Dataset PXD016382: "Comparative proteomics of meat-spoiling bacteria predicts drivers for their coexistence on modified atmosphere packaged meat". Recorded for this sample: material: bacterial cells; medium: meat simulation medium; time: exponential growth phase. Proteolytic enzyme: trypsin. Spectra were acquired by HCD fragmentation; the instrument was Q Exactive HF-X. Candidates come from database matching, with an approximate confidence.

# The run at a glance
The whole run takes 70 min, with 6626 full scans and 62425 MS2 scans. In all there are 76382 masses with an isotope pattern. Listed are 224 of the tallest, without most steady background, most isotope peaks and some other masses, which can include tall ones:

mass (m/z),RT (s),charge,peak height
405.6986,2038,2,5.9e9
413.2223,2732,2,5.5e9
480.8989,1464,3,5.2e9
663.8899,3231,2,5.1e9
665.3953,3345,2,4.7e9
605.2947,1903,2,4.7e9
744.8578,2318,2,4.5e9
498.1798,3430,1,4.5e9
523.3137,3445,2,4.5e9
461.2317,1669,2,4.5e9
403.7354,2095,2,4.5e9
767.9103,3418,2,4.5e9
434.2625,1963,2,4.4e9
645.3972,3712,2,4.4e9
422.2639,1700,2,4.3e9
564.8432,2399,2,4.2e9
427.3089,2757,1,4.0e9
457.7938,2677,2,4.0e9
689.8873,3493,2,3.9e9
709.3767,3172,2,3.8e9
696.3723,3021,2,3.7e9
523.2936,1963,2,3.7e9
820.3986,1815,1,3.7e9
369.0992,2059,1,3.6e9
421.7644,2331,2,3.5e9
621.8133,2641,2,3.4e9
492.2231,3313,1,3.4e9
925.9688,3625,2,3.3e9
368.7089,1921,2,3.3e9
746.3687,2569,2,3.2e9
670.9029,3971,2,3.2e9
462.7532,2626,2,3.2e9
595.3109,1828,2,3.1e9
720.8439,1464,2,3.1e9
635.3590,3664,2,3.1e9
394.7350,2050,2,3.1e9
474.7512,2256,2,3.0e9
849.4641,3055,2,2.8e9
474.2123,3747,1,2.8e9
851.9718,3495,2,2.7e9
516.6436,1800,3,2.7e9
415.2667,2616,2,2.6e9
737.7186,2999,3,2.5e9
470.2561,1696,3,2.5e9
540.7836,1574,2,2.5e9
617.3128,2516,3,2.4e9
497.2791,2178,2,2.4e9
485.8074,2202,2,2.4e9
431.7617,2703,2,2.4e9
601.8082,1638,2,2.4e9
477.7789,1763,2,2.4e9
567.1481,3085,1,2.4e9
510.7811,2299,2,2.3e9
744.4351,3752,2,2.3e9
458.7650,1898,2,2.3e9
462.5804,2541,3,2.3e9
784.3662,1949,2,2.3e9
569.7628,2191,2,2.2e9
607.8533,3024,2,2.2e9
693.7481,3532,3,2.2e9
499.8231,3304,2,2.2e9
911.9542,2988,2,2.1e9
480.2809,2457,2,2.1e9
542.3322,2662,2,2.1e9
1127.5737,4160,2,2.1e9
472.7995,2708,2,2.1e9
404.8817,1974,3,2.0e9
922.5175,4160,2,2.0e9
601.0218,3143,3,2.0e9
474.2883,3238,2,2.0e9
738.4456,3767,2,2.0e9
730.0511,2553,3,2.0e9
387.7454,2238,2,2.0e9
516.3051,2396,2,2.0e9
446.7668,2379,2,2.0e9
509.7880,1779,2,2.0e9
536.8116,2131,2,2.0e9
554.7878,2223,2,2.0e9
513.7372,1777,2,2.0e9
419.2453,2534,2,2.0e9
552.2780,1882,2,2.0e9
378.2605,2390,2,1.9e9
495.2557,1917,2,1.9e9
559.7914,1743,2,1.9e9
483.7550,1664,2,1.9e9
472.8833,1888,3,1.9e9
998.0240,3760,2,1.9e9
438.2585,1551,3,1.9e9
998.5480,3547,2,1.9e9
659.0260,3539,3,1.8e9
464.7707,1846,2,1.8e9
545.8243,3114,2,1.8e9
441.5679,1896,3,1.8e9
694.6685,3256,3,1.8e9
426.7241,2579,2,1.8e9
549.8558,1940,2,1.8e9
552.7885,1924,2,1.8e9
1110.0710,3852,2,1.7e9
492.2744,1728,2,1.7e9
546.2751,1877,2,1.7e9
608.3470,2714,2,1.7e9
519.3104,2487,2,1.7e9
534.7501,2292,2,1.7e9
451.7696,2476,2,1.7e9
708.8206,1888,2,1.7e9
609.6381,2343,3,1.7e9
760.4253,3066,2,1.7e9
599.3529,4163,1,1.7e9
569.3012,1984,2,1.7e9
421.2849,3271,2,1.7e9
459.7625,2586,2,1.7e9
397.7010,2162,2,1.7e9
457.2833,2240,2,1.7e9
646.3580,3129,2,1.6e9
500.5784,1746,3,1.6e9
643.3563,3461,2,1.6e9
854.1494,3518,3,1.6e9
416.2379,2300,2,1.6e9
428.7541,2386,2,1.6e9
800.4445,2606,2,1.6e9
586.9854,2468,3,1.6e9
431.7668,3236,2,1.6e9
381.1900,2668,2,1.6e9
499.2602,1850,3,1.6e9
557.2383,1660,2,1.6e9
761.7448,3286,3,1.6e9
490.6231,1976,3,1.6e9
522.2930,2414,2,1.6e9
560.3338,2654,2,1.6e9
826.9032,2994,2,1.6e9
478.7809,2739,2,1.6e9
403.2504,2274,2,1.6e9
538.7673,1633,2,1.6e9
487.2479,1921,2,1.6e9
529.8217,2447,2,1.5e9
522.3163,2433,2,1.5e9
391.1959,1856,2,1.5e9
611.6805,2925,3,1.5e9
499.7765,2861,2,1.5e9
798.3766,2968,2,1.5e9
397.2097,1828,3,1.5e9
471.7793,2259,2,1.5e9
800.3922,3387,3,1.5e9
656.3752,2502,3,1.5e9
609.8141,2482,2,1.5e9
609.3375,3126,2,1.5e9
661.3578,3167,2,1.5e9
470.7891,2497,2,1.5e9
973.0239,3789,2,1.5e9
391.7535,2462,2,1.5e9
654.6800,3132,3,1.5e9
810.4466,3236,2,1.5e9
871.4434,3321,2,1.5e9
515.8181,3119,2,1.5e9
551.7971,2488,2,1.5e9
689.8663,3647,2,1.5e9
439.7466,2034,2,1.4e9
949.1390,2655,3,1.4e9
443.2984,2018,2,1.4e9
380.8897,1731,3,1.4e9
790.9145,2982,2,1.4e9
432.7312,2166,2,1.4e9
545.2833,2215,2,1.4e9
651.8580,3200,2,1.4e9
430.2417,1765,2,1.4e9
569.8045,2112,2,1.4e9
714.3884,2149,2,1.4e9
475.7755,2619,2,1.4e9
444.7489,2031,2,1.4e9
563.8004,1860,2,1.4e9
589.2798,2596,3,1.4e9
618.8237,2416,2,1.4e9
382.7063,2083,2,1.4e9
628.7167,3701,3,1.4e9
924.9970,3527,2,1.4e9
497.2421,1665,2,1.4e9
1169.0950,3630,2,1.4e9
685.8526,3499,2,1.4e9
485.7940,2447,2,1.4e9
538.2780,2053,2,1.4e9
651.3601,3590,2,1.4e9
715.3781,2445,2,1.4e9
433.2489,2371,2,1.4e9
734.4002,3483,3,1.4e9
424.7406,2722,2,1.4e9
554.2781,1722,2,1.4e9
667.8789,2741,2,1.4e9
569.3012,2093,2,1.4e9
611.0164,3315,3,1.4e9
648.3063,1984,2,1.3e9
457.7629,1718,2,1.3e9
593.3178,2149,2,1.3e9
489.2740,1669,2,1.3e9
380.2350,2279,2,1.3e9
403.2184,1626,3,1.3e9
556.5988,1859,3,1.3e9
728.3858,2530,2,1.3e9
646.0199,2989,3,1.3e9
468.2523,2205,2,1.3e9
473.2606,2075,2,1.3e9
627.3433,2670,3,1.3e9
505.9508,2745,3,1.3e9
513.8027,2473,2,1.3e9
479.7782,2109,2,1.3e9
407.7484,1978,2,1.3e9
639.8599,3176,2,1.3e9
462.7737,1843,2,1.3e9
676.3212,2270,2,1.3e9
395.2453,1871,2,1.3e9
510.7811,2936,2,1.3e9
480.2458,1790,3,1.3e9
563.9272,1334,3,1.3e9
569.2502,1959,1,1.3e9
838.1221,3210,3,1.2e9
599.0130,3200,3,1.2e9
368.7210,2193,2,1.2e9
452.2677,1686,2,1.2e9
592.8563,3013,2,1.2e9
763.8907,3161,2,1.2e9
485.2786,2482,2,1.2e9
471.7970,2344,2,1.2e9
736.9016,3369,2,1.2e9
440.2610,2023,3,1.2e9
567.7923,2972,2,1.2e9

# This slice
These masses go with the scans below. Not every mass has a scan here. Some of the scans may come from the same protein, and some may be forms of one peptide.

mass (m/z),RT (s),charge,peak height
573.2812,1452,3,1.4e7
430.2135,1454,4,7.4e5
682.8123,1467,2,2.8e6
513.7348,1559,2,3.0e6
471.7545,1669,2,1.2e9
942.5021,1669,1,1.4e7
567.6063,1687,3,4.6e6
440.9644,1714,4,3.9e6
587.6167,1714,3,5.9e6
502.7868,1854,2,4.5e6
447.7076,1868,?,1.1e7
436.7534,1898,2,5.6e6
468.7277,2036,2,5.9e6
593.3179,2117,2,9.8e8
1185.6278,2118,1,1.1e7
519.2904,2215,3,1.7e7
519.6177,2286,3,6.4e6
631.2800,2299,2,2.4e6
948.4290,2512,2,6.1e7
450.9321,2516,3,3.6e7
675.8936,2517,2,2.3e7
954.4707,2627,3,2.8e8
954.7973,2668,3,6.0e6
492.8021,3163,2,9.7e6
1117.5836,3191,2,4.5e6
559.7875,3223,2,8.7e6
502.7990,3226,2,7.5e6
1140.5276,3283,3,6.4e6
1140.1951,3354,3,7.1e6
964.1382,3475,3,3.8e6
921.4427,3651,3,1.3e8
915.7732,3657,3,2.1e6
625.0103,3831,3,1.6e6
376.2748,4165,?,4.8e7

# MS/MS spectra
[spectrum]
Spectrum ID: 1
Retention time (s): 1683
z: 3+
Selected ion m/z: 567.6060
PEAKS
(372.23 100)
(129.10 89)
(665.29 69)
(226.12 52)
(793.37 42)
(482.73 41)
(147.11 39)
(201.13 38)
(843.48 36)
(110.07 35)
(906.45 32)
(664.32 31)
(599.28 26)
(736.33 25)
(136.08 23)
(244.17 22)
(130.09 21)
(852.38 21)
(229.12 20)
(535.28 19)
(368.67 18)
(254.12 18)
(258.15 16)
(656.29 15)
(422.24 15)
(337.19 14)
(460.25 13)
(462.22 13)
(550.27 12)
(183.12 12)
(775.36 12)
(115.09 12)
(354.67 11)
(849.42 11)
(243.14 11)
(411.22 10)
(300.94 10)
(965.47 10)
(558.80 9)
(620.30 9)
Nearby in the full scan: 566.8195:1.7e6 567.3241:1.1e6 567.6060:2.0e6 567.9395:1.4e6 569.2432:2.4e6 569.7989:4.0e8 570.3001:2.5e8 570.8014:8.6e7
Match: GN[-17.0265]VAHHHIDYSDPQK
Certainty: medium
Source protein: DsbA family protein (RAK27_08750, A0AAW9JT19), if the peptide is right
Assigned peaks: 110.07: immonium H, 129.10: y_1-H2O, 130.09: y_1-NH3, 136.08: immonium Y, 147.11: y_1, 201.13: ID-CO internal, 226.12: a_3, 229.12: ID internal, 254.12: b_3, 258.15: y_2-NH3, 368.67: b_7 2+, 372.23: y_3, 462.22: b_5, 482.73: b_9 2+, 599.28: b_6, 620.30: y_10 2+, 656.29: b_12-H2O 2+, 665.29: b_12 2+, 736.33: b_7, 849.42: b_8, 852.38: y_7, 965.47: y_8

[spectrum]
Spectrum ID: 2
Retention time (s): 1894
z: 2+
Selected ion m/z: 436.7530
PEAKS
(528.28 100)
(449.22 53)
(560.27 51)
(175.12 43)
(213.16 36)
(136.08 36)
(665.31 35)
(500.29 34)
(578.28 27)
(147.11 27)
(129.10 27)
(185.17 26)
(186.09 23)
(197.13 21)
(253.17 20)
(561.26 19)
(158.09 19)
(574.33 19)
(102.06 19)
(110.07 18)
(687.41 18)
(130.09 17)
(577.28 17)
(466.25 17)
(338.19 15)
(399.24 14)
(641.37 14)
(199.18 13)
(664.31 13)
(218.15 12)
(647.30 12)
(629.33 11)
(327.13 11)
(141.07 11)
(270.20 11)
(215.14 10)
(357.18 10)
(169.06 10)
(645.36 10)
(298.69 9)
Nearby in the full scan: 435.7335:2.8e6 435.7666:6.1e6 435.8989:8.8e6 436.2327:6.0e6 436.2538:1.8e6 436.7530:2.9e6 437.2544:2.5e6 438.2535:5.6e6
Match: ANINEIAK
Certainty: high
Source protein: LacI family DNA-binding transcriptional regulator (RAK27_02725, A0AAW9JSM3)
Assigned peaks: 102.06: immonium E, 129.10: y_1-H2O, 130.09: y_1-NH3, 147.11: y_1, 158.09: a_2, 169.06: b_2-NH3, 186.09: b_2, 218.15: y_2, 574.33: y_5, 687.41: y_6

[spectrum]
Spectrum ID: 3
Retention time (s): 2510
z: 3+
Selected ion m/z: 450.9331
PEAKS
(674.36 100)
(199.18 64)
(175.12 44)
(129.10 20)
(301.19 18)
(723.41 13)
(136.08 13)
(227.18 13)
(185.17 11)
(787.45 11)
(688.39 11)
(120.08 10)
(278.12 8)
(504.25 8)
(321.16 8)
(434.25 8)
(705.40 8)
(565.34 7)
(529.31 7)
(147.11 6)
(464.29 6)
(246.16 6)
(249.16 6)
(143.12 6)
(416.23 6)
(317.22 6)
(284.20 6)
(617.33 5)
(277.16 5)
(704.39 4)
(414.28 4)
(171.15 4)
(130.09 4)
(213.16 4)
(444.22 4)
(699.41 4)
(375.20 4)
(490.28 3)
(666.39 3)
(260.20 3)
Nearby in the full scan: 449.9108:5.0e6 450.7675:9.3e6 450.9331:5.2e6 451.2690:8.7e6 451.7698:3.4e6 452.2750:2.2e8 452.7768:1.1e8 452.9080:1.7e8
Match: IKASEVGTTFGIK
Certainty: high
Source protein: DsbA family protein (RAK27_08750, A0AAW9JT19)
Assigned peaks: 120.08: immonium F, 129.10: y_1-H2O, 130.09: y_1-NH3, 147.11: y_1, 260.20: y_2, 317.22: y_3, 464.29: y_4, 529.31: b_5, 565.34: y_5, 666.39: y_6, 705.40: y_7-H2O, 723.41: y_7

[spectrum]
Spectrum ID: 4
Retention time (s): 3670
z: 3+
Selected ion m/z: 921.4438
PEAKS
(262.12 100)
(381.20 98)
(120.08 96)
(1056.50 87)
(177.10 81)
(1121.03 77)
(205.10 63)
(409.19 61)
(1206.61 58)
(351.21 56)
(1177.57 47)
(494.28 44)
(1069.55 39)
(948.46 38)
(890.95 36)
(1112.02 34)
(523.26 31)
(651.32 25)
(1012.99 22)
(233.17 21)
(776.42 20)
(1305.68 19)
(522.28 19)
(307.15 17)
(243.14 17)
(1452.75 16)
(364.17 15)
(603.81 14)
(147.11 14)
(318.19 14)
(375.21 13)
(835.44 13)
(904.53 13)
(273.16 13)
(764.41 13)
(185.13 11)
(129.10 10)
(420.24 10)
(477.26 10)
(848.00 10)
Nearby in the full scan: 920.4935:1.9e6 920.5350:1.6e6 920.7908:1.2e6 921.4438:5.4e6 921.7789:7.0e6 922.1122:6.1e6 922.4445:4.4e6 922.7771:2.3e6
Match: GFGFIESEDGGDVFVHFSAIQGDGFK
Certainty: high
Source protein: Cold-shock protein (RAK27_02485, A0AAW9JXU8)
Assigned peaks: 120.08: immonium F, 129.10: y_1-H2O, 147.11: y_1, 177.10: a_2, 185.13: AI internal, 205.10: b_2, 243.14: IE internal, 262.12: b_3, 318.19: GFI internal, 351.21: y_3, 381.20: a_4, 409.19: b_4, 494.28: a_5, 522.28: b_5, 523.26: y_5, 603.81: y_11 2+, 651.32: b_6, 764.41: y_7, 776.42: y_14 2+, 835.44: y_8, 890.95: y_17 2+, 948.46: y_18 2+, 1012.99: y_19 2+, 1056.50: b_20 2+, 1069.55: y_10, 1112.02: b_21-NH3 2+, 1121.03: y_21 2+, 1177.57: y_22 2+, 1206.61: y_11, 1305.68: y_12, 1452.75: y_13

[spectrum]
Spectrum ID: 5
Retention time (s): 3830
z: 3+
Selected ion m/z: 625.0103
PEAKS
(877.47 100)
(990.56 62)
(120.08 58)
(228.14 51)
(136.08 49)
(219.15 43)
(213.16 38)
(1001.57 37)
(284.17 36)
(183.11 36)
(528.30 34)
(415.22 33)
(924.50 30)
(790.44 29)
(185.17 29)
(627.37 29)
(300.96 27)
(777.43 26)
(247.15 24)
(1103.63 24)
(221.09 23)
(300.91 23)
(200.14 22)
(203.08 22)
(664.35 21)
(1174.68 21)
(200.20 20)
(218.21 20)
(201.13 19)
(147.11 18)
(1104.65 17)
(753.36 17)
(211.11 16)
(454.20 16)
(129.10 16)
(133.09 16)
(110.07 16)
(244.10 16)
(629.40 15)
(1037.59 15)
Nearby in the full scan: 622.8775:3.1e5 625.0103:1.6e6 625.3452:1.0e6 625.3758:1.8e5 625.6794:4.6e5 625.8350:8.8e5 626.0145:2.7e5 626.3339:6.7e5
Match: LNENDLAIISYVLMHK
Certainty: high
Source protein: MurR/RpiR family transcriptional regulator (RAK27_01590, A0AAW9K0N9)
Assigned peaks: 110.07: immonium H, 129.10: y_1-H2O, 136.08: immonium Y, 147.11: y_1, 183.11: IS-H2O internal, 185.17: VL-CO internal, 200.14: a_2, 201.13: IS internal, 211.11: b_2-NH3, 213.16: VL internal, 228.14: b_2, 244.10: NE internal, 284.17: y_2, 415.22: y_3, 454.20: b_4-NH3, 528.30: y_4, 627.37: y_5, 753.36: b_7-NH3, 790.44: y_6, 877.47: y_7, 990.56: y_8, 1174.68: y_10

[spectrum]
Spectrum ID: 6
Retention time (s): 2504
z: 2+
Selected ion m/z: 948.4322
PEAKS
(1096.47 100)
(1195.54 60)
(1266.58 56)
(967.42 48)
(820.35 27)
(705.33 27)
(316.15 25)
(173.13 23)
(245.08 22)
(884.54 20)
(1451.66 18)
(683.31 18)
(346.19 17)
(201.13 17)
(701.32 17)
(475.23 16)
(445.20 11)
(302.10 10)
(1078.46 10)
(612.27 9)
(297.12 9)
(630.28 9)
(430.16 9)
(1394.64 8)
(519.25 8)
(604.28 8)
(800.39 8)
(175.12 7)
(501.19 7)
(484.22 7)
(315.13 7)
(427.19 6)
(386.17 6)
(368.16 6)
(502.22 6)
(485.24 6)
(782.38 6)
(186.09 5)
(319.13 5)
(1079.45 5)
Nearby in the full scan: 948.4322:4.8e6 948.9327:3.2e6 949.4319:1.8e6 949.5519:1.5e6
Match: SLDEGQAVEFDTEEGNR
Certainty: high
Source protein: Cold-shock protein (RAK27_02485, A0AAW9JXU8)
Assigned peaks: 173.13: a_2, 175.12: y_1, 186.09: GQ internal, 201.13: b_2, 245.08: DE internal, 297.12: EGQ-H2O internal, 302.10: DEG internal, 315.13: EGQ internal, 316.15: b_3, 346.19: y_3, 386.17: EGQA internal, 427.19: b_4-H2O, 430.16: DEGQ internal, 445.20: b_4, 475.23: y_4, 484.22: y_8 2+, 502.22: b_5, 604.28: y_5, 612.27: b_6-H2O, 630.28: b_6, 683.31: b_7-H2O, 701.32: b_7, 705.33: y_6, 782.38: b_8-H2O, 800.39: b_8, 820.35: y_7, 967.42: y_8, 1078.46: y_9-H2O, 1079.45: y_9-NH3, 1096.47: y_9, 1195.54: y_10, 1266.58: y_11, 1394.64: y_12, 1451.66: y_13

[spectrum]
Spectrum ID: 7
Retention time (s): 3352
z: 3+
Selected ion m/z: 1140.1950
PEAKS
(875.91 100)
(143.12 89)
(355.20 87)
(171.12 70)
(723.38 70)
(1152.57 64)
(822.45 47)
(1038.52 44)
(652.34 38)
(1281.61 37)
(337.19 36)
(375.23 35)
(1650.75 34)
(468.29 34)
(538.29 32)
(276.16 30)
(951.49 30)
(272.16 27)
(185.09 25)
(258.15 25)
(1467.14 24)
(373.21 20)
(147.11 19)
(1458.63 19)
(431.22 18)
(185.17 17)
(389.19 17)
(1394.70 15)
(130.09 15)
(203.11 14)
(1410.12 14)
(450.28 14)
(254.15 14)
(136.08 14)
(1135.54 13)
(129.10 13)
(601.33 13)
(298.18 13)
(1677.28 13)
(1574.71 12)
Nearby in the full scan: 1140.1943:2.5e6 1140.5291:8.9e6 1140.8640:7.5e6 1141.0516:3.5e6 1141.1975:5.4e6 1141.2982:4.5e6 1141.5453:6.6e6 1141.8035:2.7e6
Match: AVTTIDYLYDHQDDWGDLEN[+0.9840]TEVANYVEK picked at isotope +1
Certainty: medium
Alternatives: AVTTIDYLYDHQDDWGDLENTEVANYVEK picked at isotope +2 (very low)
The 1 Da shift has two readings: isotope or deamidation.
Source protein: DsbA family protein (RAK27_08750, A0AAW9JT19)
Assigned peaks (first sequence): 129.10: y_1-H2O, 130.09: y_1-NH3, 136.08: immonium Y, 143.12: a_2, 147.11: y_1, 171.12: b_2, 185.09: TT-H2O internal, 203.11: TT internal, 254.15: b_3-H2O, 258.15: y_2-H2O, 272.16: b_3, 276.16: y_2, 355.20: b_4-H2O, 373.21: b_4, 375.23: y_3, 431.22: TTID internal, 468.29: b_5-H2O, 538.29: y_4, 601.33: b_6, 652.34: y_5, 723.38: y_6, 822.45: y_7, 875.91: y_15-NH3 2+, 951.49: y_8, 1650.75: b_14

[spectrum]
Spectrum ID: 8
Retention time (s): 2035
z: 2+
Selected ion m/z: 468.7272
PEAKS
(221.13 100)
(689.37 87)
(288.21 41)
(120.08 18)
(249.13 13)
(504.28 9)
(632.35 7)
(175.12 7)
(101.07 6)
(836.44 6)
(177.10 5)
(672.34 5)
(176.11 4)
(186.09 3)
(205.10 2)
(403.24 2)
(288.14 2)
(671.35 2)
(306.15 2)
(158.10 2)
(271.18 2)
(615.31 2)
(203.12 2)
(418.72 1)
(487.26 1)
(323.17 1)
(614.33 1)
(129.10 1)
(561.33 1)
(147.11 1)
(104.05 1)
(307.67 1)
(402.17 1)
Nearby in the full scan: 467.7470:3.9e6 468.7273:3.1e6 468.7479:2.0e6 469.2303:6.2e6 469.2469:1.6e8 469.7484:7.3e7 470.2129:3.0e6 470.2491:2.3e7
Match: EDMEATLK
Certainty: fairly high
Source protein: MurR/RpiR family transcriptional regulator (RAK27_01590, A0AAW9K0N9)
Assigned peaks: 104.05: immonium M, 147.11: y_1, 561.33: y_5

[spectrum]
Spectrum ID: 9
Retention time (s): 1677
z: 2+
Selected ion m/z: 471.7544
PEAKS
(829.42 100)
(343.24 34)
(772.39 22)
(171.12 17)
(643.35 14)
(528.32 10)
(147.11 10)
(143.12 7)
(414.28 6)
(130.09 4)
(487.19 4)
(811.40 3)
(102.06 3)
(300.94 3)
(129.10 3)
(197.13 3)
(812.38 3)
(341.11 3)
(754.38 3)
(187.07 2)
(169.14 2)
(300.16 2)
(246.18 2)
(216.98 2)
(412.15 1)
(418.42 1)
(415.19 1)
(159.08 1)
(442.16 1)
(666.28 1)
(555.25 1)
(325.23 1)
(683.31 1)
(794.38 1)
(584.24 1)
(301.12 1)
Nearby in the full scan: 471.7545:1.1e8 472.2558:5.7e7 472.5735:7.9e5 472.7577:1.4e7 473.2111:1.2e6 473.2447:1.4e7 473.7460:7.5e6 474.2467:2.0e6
Match: IGEDNAPVK
Certainty: high
Source protein: DsbA family protein (RAK27_08750, A0AAW9JT19)
Assigned peaks: 102.06: immonium E, 129.10: y_1-H2O, 130.09: y_1-NH3, 143.12: a_2, 147.11: y_1, 159.08: GE-CO internal, 169.14: PV-CO internal, 171.12: b_2, 187.07: GE internal, 197.13: PV internal, 246.18: y_2, 300.16: b_3, 301.12: DNA internal, 325.23: y_3-H2O, 343.24: y_3, 414.28: y_4, 415.19: b_4, 528.32: y_5, 643.35: y_6, 754.38: y_7-H2O, 772.39: y_7, 811.40: y_8-H2O, 812.38: y_8-NH3, 829.42: y_8

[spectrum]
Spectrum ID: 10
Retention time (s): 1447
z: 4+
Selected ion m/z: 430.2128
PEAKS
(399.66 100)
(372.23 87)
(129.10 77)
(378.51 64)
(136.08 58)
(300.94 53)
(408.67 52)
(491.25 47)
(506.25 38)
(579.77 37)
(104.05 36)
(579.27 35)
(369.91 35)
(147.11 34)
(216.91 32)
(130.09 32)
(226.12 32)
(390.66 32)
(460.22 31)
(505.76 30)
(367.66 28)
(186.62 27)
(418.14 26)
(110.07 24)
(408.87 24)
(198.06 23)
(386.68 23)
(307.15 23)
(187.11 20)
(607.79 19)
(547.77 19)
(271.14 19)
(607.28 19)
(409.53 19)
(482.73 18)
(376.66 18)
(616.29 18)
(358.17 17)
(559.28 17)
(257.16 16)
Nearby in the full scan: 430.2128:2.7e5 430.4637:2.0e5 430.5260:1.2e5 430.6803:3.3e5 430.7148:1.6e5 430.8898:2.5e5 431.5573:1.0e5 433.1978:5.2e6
Match: GNVAHHHIDYSDPQK
Certainty: fairly high
Source protein: DsbA family protein (RAK27_08750, A0AAW9JT19)
Assigned peaks: 110.07: immonium H, 129.10: y_1-H2O, 130.09: y_1-NH3, 136.08: immonium Y, 147.11: y_1, 186.62: y_3 2+, 257.16: y_2-H2O, 271.14: b_3, 372.23: y_3, 482.73: b_9-NH3 2+, 491.25: b_9 2+, 607.28: b_11-H2O 2+

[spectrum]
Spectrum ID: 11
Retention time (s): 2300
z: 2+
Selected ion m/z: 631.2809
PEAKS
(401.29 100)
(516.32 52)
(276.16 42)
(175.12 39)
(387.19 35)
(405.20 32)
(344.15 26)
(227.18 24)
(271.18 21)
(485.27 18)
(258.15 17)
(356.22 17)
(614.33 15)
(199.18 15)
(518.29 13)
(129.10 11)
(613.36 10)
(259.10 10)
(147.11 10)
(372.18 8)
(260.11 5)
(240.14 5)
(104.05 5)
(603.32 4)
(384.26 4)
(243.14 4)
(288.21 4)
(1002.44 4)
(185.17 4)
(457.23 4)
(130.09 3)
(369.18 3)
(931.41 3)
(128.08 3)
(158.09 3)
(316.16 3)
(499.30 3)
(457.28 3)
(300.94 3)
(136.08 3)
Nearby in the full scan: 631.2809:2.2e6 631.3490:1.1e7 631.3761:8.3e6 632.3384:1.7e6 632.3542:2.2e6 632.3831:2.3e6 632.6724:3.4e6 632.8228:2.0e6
Match: MQAYADFC[+57.0215]QK
Certainty: fairly high
Source protein: LacI family DNA-binding transcriptional regulator (RAK27_02725, A0AAW9JSM3)
Assigned peaks: 104.05: immonium M, 130.09: y_1-NH3, 136.08: immonium Y, 147.11: y_1, 258.15: y_2-NH3, 260.11: b_2, 931.41: y_7, 1002.44: y_8

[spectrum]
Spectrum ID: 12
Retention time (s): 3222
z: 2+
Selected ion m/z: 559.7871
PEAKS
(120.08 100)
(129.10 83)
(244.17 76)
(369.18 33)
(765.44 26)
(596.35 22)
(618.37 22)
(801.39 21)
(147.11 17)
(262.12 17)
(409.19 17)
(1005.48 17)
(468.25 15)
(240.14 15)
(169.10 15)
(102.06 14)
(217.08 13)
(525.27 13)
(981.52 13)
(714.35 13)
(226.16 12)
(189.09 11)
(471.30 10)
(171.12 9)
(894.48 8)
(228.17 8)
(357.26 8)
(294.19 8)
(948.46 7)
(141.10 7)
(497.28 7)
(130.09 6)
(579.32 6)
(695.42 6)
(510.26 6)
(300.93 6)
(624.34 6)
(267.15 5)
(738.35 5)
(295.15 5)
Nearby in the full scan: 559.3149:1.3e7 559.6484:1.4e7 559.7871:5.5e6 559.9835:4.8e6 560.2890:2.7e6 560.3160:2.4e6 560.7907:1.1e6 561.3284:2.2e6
Match: LGFSGFSEFK
Certainty: high
Source protein: MurR/RpiR family transcriptional regulator (RAK27_01590, A0AAW9K0N9)
Assigned peaks: 102.06: immonium E, 120.08: immonium F, 129.10: y_1-H2O, 130.09: y_1-NH3, 147.11: y_1, 171.12: b_2, 294.19: y_2, 510.26: y_4, 714.35: y_6, 801.39: y_7, 948.46: y_8, 1005.48: y_9

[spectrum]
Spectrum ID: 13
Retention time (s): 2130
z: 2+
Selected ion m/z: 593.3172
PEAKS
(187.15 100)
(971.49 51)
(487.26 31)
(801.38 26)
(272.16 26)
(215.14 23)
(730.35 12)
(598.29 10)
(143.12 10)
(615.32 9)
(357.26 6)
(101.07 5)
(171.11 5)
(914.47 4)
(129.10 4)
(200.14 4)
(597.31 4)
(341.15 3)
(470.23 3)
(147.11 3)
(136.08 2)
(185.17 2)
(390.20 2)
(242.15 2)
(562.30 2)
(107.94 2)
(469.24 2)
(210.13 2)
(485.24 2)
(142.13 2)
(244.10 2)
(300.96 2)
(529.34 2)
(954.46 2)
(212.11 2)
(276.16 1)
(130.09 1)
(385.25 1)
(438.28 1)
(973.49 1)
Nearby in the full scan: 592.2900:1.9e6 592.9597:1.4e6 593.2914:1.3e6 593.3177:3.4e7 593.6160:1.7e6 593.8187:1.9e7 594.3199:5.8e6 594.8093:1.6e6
Match: TLGLADQPNEK
Certainty: high
Source protein: DsbA family protein (RAK27_08750, A0AAW9JT19)
Assigned peaks: 101.07: immonium Q, 129.10: y_1-H2O, 130.09: y_1-NH3, 143.12: LG-CO internal, 147.11: y_1, 171.11: LG internal, 187.15: a_2, 212.11: PN internal, 215.14: b_2, 242.15: GLA internal, 244.10: DQ internal, 272.16: b_3, 276.16: y_2, 341.15: DQP internal, 357.26: a_4, 385.25: b_4, 390.20: y_3, 438.28: b_5-H2O, 469.24: y_4-H2O, 470.23: y_4-NH3, 487.26: y_4, 597.31: y_5-H2O, 598.29: y_5-NH3, 615.32: y_5, 730.35: y_6, 801.38: y_7, 914.47: y_8, 954.46: y_9-NH3, 971.49: y_9

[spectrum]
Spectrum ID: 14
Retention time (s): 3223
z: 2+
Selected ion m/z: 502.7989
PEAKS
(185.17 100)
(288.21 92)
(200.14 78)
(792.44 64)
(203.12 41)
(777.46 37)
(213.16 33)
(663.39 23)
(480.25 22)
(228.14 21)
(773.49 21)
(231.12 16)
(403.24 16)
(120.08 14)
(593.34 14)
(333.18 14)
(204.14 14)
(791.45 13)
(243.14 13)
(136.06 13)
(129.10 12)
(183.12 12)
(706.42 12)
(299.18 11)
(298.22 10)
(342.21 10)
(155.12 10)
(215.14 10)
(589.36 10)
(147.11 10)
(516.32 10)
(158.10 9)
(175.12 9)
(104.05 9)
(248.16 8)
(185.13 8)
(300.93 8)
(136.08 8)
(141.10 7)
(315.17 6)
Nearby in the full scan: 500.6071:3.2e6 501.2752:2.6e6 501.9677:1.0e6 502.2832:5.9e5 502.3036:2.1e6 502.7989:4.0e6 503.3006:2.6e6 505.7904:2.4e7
Match: VIEFIN[+0.9840]LR
Certainty: high
Source protein: DsbA family protein (RAK27_08750, A0AAW9JT19)
Assigned peaks: 120.08: immonium F, 175.12: y_1, 185.17: a_2, 213.16: b_2, 215.14: IE-CO internal, 243.14: IE internal, 288.21: y_2, 342.21: b_3, 403.24: y_3, 516.32: y_4, 663.39: y_5, 792.44: y_6

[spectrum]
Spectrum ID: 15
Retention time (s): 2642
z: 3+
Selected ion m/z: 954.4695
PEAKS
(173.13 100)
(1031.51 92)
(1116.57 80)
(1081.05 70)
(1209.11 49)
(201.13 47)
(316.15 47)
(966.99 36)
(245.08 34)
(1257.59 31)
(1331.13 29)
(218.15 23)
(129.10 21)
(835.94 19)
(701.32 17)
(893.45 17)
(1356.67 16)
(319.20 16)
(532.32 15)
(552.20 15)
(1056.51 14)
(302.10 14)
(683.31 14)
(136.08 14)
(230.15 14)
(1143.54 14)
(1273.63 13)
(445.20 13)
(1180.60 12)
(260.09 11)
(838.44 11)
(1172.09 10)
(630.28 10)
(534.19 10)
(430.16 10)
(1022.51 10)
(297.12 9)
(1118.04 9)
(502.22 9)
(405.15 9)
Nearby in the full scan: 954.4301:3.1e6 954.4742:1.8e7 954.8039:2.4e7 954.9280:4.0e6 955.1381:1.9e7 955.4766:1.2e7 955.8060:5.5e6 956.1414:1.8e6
Against scan 6, the neutral mass is about 965.54 Da heavier. Recurring here: that scan's b_2, b_3, b_4, b_5, b_6 and b_7. Moved by the same mass, divided by the ion's charge: that scan's y_8 2+ to 966.99 (y_18 2+ here).
Match: SLDEGQAVEFDTEEGNRGPQAVNVTKA
Certainty: high
Source protein: Cold-shock protein (RAK27_02485, A0AAW9JXU8)
Assigned peaks: 173.13: a_2, 201.13: b_2, 218.15: y_2, 230.15: TK internal, 245.08: DE internal, 302.10: DEG internal, 316.15: b_3, 319.20: y_3, 430.16: DEGQ internal, 445.20: b_4, 502.22: b_5, 532.32: y_5, 630.28: b_6, 683.31: b_7-H2O, 701.32: b_7, 835.94: y_16 2+, 893.45: y_17 2+, 966.99: y_18 2+, 1022.51: y_19-H2O 2+, 1031.51: y_19 2+, 1081.05: y_20 2+, 1116.57: y_21 2+, 1172.09: y_22-NH3 2+, 1180.60: y_22 2+, 1209.11: y_23 2+, 1273.63: y_24 2+, 1331.13: y_25 2+

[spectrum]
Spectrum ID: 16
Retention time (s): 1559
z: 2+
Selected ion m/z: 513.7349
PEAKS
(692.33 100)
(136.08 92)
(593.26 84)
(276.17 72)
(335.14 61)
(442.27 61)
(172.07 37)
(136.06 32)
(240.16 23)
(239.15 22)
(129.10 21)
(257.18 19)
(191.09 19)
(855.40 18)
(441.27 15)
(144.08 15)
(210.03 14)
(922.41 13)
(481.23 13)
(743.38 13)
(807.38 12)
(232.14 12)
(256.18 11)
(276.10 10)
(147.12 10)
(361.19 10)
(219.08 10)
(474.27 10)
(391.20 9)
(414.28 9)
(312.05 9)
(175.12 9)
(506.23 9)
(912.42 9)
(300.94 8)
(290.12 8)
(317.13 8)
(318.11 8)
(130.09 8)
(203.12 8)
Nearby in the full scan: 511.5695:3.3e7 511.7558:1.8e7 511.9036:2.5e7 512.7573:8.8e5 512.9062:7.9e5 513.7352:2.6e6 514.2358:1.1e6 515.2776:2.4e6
Match: NGYVSDDTR
Certainty: high
Source protein: LacI family DNA-binding transcriptional regulator (RAK27_02725, A0AAW9JSM3)
Assigned peaks: 136.08: immonium Y, 144.08: a_2, 172.07: b_2, 175.12: y_1, 276.17: y_2, 317.13: b_3-H2O, 318.11: b_3-NH3, 335.14: b_3, 391.20: y_3, 506.23: y_4, 593.26: y_5, 692.33: y_6, 855.40: y_7, 912.42: y_8

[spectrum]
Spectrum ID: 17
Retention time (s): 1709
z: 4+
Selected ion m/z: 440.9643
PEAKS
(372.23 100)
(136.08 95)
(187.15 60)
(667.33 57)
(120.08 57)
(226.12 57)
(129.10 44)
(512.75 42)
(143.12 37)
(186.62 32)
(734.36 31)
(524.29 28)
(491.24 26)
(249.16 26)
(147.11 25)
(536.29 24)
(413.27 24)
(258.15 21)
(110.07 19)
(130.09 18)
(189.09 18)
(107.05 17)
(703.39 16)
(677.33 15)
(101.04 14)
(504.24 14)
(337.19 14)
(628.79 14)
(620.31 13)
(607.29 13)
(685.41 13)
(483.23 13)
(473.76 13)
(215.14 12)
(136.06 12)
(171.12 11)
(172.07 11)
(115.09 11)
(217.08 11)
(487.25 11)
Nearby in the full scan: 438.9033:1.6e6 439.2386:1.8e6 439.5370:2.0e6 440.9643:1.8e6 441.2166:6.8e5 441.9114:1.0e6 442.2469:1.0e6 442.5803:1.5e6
Match: no reliable match

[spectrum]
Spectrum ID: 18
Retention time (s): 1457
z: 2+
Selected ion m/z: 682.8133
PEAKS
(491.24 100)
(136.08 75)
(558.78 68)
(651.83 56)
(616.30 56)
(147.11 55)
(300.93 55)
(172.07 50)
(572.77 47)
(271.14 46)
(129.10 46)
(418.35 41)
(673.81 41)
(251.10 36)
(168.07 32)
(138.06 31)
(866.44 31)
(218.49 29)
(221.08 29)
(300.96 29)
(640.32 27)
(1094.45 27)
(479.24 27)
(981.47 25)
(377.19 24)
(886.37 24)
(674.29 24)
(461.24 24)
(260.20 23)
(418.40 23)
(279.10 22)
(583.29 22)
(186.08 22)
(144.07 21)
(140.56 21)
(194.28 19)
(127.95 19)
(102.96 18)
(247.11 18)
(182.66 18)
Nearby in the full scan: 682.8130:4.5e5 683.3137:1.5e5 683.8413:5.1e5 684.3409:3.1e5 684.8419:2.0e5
Match: GNVAHHHIDYSD
Certainty: high
Source protein: DsbA family protein (RAK27_08750, A0AAW9JT19)
Assigned peaks: 136.08: immonium Y, 172.07: b_2, 221.08: y_2, 251.10: YS internal, 271.14: b_3, 279.10: DY internal, 377.19: b_7 2+, 479.24: b_5, 491.24: b_9 2+, 572.77: b_10 2+, 616.30: b_6, 673.81: precursor-H2O 2+, 674.29: precursor-NH3 2+, 866.44: b_8, 886.37: y_7, 981.47: b_9, 1094.45: y_9

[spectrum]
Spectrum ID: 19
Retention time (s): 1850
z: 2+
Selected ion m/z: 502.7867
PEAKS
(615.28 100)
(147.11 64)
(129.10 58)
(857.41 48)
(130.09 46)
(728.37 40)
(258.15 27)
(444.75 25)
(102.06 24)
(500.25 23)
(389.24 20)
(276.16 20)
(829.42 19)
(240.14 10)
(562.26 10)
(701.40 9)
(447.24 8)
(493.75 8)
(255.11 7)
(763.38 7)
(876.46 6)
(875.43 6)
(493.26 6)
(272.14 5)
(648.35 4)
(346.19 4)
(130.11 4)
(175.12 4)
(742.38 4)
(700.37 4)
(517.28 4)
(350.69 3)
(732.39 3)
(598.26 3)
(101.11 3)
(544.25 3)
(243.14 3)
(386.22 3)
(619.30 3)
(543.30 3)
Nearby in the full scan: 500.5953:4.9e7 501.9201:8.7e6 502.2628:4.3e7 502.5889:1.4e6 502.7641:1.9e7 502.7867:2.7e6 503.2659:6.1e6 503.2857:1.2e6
Match: unassigned

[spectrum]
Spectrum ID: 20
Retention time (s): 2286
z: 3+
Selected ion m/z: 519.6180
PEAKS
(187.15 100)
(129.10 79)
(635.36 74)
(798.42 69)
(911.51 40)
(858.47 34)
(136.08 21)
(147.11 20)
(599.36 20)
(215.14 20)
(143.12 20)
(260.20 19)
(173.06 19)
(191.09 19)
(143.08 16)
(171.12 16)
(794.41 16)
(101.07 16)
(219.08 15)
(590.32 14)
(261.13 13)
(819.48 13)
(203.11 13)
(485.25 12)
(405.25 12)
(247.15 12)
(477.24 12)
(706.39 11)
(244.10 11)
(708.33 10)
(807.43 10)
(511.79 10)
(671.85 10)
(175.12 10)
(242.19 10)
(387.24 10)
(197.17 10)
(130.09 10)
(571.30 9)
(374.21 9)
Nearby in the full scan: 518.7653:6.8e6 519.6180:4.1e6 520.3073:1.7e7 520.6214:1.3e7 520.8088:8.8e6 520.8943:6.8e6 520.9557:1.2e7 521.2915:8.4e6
Compared with scan 13, this peptide measures about 371.21 Da heavier. Shared peaks include that scan's b_2 and y_1. Moved by the same mass: that scan's y_4 to 858.47 (y_7 here).
Match: TLGLADQPN[+0.9840]EKEIK
Certainty: medium
Source protein: DsbA family protein (RAK27_08750, A0AAW9JT19), if the peptide is right
Assigned peaks: 101.07: immonium Q, 129.10: y_1-H2O, 130.09: y_1-NH3, 147.11: y_1, 187.15: a_2, 215.14: b_2, 242.19: y_2-H2O, 260.20: y_2, 485.25: y_8-NH3 2+, 671.85: y_12 2+, 858.47: y_7

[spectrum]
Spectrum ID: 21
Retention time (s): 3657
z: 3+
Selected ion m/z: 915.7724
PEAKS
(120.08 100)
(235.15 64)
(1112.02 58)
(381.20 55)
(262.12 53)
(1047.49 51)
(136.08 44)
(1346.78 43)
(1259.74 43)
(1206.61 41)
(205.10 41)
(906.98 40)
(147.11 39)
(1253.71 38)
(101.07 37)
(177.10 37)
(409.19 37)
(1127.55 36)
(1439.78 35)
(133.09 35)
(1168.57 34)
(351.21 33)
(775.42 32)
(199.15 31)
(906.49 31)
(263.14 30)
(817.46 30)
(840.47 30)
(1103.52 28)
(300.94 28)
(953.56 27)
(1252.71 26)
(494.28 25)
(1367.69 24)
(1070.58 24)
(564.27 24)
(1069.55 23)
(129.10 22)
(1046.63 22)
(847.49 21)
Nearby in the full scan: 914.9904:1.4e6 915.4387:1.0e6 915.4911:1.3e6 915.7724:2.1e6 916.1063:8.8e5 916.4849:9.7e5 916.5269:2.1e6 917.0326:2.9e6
Match: no reliable match

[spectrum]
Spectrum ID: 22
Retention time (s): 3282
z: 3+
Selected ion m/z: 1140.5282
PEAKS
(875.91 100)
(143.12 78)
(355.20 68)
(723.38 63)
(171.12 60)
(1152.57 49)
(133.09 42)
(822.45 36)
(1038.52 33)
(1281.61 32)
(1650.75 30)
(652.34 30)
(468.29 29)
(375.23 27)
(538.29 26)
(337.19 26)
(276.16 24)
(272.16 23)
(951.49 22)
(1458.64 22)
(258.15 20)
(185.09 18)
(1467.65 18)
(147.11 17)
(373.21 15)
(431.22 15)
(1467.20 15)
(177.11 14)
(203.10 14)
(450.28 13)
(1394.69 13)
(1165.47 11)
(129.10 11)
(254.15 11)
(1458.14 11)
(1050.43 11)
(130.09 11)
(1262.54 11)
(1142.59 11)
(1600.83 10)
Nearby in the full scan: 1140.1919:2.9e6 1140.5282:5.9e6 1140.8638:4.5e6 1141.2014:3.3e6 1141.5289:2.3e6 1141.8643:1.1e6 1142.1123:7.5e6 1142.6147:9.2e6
Match: AVTTIDYLYDHQDDWGDLEN[+0.9840]TEVANYVEK picked at isotope +2
Certainty: medium
Alternatives: AVTTIDYLYDHQDDWGDLENTEVANYVEK picked at isotope +3 (very low)
The 1 Da shift has two readings: isotope or deamidation.
Source protein: DsbA family protein (RAK27_08750, A0AAW9JT19)
Assigned peaks (first sequence): 129.10: y_1-H2O, 130.09: y_1-NH3, 143.12: a_2, 147.11: y_1, 171.12: b_2, 185.09: TT-H2O internal, 203.10: TT internal, 254.15: b_3-H2O, 258.15: y_2-H2O, 272.16: b_3, 276.16: y_2, 355.20: b_4-H2O, 373.21: b_4, 375.23: y_3, 431.22: TTID internal, 468.29: b_5-H2O, 538.29: y_4, 652.34: y_5, 723.38: y_6, 822.45: y_7, 875.91: y_15-NH3 2+, 951.49: y_8, 1262.54: y_21-NH3 2+, 1458.14: y_24-NH3 2+, 1458.64: y_24-NH3 2+ 13C, 1650.75: b_14

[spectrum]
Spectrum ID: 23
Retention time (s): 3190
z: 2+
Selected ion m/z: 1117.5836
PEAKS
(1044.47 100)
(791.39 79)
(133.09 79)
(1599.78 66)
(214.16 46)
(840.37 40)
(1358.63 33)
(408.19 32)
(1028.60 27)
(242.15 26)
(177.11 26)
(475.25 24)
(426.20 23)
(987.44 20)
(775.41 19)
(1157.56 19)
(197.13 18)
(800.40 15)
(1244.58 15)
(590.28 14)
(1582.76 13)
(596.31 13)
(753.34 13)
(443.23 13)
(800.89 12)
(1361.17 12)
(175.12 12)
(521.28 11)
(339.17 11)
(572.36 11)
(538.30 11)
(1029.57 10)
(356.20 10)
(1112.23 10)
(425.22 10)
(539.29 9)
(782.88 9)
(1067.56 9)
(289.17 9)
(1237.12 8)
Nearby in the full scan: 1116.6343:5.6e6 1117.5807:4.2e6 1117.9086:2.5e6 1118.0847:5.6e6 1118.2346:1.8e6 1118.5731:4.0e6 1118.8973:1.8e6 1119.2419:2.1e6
Match: unknown

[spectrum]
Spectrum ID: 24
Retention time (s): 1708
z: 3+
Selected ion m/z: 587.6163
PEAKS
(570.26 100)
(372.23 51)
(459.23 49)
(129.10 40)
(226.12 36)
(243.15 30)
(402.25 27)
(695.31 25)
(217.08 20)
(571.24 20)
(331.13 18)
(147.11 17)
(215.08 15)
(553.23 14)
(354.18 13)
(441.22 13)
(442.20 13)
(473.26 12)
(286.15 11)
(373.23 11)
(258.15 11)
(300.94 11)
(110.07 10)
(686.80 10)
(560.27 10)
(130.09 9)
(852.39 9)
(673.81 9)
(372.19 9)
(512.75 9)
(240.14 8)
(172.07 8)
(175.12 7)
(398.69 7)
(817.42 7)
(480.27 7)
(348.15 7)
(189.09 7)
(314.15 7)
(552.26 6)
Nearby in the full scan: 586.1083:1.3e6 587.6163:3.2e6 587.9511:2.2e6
Against scan 10, this peptide measures about 43.00 Da heavier. Recurring here: that scan's y_1 and y_3. Moved by the same mass, divided by the ion's charge: that scan's b_3 to 314.15, b_9 2+ to 512.75.
Match: [+43.0058]-GNVAHHHIDYSDPQK
Certainty: medium
Source protein: DsbA family protein (RAK27_08750, A0AAW9JT19), if the peptide is right
Assigned peaks: 110.07: immonium H, 129.10: y_1-H2O, 130.09: y_1-NH3, 147.11: y_1, 215.08: b_2, 258.15: y_2-NH3, 286.15: a_3, 314.15: b_3, 372.23: y_3, 398.69: b_7 2+, 512.75: b_9 2+, 686.80: b_12-NH3 2+, 695.31: b_12 2+, 852.39: y_7

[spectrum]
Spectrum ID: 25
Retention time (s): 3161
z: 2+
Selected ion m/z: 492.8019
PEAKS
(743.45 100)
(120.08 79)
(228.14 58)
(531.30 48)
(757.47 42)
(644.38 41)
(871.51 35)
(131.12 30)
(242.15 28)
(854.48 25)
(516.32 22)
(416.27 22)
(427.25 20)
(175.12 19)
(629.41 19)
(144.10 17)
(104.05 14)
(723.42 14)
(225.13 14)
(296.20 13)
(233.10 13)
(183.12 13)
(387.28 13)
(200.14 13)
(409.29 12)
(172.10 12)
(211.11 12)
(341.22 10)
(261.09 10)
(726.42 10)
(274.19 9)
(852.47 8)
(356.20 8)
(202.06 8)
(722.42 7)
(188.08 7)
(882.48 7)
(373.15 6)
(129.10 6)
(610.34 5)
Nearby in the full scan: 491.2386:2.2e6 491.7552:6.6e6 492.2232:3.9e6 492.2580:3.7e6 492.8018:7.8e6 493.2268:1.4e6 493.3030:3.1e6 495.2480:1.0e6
Match: LNLLDLQR
Certainty: high
Source protein: MurR/RpiR family transcriptional regulator (RAK27_01590, A0AAW9K0N9)
Assigned peaks: 175.12: y_1, 200.14: a_2, 211.11: b_2-NH3, 228.14: b_2, 242.15: LQ internal, 341.22: b_3, 416.27: y_3, 427.25: y_7-H2O 2+, 531.30: y_4, 644.38: y_5, 757.47: y_6, 854.48: y_7-NH3, 871.51: y_7

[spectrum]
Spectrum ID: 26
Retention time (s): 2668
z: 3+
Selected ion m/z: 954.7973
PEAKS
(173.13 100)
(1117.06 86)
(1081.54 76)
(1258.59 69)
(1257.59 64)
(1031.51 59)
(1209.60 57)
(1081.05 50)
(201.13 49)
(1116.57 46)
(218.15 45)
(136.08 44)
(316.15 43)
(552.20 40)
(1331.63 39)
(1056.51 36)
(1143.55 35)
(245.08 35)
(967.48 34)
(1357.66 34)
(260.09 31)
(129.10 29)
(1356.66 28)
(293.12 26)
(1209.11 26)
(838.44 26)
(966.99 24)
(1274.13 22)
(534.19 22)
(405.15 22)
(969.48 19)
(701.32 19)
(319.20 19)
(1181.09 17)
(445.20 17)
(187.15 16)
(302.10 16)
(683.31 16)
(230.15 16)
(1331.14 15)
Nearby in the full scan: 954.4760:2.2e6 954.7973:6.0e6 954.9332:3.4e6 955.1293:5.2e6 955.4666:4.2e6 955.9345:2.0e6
Match: SLDEGQAVEFDTEEGNRGPQAVN[+0.9840]VTKA
Certainty: very low
Alternatives: SLDEGQAVEFDTEEGN[+0.9840]RGPQAVNVTKA (very low); SLDEGQAVEFDTEEGNRGPQAVNVTKA picked at isotope +1 (very low)
Source protein: Cold-shock protein (RAK27_02485, A0AAW9JXU8), if the peptide is right
Assigned peaks (first sequence): 173.13: a_2, 201.13: b_2, 218.15: y_2, 230.15: TK internal, 245.08: DE internal, 302.10: DEG internal, 316.15: b_3, 319.20: y_3, 445.20: b_4, 683.31: b_7-H2O, 701.32: b_7, 967.48: y_18 2+, 1081.54: y_20 2+, 1117.06: y_21 2+, 1181.09: y_22 2+, 1209.60: y_23 2+, 1274.13: y_24 2+, 1331.63: y_25 2+

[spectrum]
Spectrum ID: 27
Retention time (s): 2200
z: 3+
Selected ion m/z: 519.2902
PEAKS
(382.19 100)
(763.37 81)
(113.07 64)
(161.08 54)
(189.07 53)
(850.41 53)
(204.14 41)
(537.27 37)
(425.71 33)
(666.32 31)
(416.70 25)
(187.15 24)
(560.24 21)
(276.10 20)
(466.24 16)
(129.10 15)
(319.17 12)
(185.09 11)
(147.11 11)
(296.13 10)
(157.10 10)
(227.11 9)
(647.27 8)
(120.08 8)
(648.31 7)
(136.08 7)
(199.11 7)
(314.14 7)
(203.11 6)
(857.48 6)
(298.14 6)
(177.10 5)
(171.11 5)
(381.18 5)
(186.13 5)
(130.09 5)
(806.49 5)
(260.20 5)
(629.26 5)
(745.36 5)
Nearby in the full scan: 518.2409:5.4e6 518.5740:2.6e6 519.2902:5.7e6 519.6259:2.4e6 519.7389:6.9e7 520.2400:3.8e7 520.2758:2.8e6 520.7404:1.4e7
Match: TLGLADQPNEKEIK
Certainty: low
Source protein: DsbA family protein (RAK27_08750, A0AAW9JT19), if the peptide is right
Assigned peaks: 130.09: y_1-NH3, 147.11: y_1, 187.15: a_2, 260.20: y_2, 857.48: y_7

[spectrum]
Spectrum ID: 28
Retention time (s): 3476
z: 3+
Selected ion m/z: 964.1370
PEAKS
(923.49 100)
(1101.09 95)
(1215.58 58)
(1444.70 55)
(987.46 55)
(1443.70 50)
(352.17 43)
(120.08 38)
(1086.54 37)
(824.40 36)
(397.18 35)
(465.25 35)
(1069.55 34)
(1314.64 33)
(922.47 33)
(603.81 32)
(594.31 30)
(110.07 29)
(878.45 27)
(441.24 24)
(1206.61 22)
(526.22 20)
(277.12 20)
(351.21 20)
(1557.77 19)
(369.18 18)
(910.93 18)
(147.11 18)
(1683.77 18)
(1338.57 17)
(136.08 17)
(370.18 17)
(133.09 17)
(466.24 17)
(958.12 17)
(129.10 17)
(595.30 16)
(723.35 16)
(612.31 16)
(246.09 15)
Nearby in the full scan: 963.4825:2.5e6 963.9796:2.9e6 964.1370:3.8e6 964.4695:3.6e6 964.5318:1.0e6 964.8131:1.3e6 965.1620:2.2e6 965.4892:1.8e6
Relative to scan 4, this peptide measures about 128.08 Da heavier. Shared peaks include scan 4's y_1, y_3, y_10, y_11 and y_11 2+.
Match: KGFGFIESEDGGDVFVHFSAIQGDGFK
Certainty: low
Source protein: Cold-shock protein (RAK27_02485, A0AAW9JXU8), if the peptide is right
Assigned peaks: 110.07: immonium H, 120.08: immonium F, 129.10: y_1-H2O, 147.11: y_1, 351.21: y_3, 465.25: FGFI internal, 595.30: y_11-NH3 2+, 603.81: y_11 2+, 922.47: y_9, 1069.55: y_10, 1206.61: y_11

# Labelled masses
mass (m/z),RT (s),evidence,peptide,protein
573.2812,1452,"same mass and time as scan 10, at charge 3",GNVAHHHIDYSDPQK,DsbA family protein (A0AAW9JT19)
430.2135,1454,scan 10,GNVAHHHIDYSDPQK,DsbA family protein (A0AAW9JT19)
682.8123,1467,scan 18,GNVAHHHIDYSD,DsbA family protein (A0AAW9JT19)
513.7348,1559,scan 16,NGYVSDDTR,LacI family DNA-binding transcriptional regulator (A0AAW9JSM3)
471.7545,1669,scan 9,IGEDNAPVK,DsbA family protein (A0AAW9JT19)
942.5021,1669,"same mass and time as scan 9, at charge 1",IGEDNAPVK,DsbA family protein (A0AAW9JT19)
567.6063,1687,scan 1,GN[-17.0265]VAHHHIDYSDPQK (uncertain),"DsbA family protein (A0AAW9JT19), if the peptide is right"
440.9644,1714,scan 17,unlabelled,-
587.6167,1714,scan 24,[+43.0058]-GNVAHHHIDYSDPQK (uncertain),"DsbA family protein (A0AAW9JT19), if the peptide is right"
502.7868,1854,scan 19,unlabelled,-
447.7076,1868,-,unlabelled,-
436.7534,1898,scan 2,ANINEIAK,LacI family DNA-binding transcriptional regulator (A0AAW9JSM3)
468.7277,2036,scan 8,EDMEATLK,MurR/RpiR family transcriptional regulator (A0AAW9K0N9)
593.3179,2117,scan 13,TLGLADQPNEK,DsbA family protein (A0AAW9JT19)
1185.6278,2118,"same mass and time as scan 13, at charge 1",TLGLADQPNEK,DsbA family protein (A0AAW9JT19)
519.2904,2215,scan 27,TLGLADQPNEKEIK (uncertain),"DsbA family protein (A0AAW9JT19), if the peptide is right"
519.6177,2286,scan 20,TLGLADQPN[+0.9840]EKEIK (uncertain),"DsbA family protein (A0AAW9JT19), if the peptide is right"
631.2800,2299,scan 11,MQAYADFC[+57.0215]QK,LacI family DNA-binding transcriptional regulator (A0AAW9JSM3)
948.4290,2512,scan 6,SLDEGQAVEFDTEEGNR,Cold-shock protein (A0AAW9JXU8)
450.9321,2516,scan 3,IKASEVGTTFGIK,DsbA family protein (A0AAW9JT19)
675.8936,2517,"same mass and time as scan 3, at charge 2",IKASEVGTTFGIK,DsbA family protein (A0AAW9JT19)
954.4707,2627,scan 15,SLDEGQAVEFDTEEGNRGPQAVNVTKA,Cold-shock protein (A0AAW9JXU8)
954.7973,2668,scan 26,SLDEGQAVEFDTEEGNRGPQAVN[+0.9840]VTKA (only a guess),"Cold-shock protein (A0AAW9JXU8), if the peptide is right"
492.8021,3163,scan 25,LNLLDLQR,MurR/RpiR family transcriptional regulator (A0AAW9K0N9)
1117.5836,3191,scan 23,unlabelled,-
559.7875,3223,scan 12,LGFSGFSEFK,MurR/RpiR family transcriptional regulator (A0AAW9K0N9)
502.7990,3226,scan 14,VIEFIN[+0.9840]LR,DsbA family protein (A0AAW9JT19)
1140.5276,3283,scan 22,AVTTIDYLYDHQDDWGDLEN[+0.9840]TEVANYVEK picked at isotope +2 (uncertain),DsbA family protein (A0AAW9JT19)
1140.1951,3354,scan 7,AVTTIDYLYDHQDDWGDLEN[+0.9840]TEVANYVEK picked at isotope +1 (uncertain),DsbA family protein (A0AAW9JT19)
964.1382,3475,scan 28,KGFGFIESEDGGDVFVHFSAIQGDGFK (uncertain),"Cold-shock protein (A0AAW9JXU8), if the peptide is right"
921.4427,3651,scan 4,GFGFIESEDGGDVFVHFSAIQGDGFK,Cold-shock protein (A0AAW9JXU8)
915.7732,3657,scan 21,unlabelled,-
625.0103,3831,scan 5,LNENDLAIISYVLMHK,MurR/RpiR family transcriptional regulator (A0AAW9K0N9)
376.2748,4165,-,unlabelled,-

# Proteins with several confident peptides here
- Scans 2, 11 and 16: 3 peptides of LacI family DNA-binding transcriptional regulator (RAK27_02725, A0AAW9JSM3). These scans cover residues 2-9, 25-33 and 192-201 of its 323 residues.
- Scans 3, 7, 9, 10, 13, 14, 18 and 22: 7 peptides of DsbA family protein (RAK27_08750, A0AAW9JT19). These scans cover residues 6-35 and 76-130 of its 176 residues. Scans 1, 20, 24 and 27 may belong here too.
- Scans 4, 6 and 15: 3 peptides of Cold-shock protein (RAK27_02485, A0AAW9JXU8). These scans cover residues 14-66 of its 66 residues. Scans 26 and 28 may belong here too.
- Scans 5, 8, 12 and 25: 4 peptides of MurR/RpiR family transcriptional regulator (RAK27_01590, A0AAW9K0N9). These scans cover residues 14-29, 58-67 and 81-96 of its 252 residues.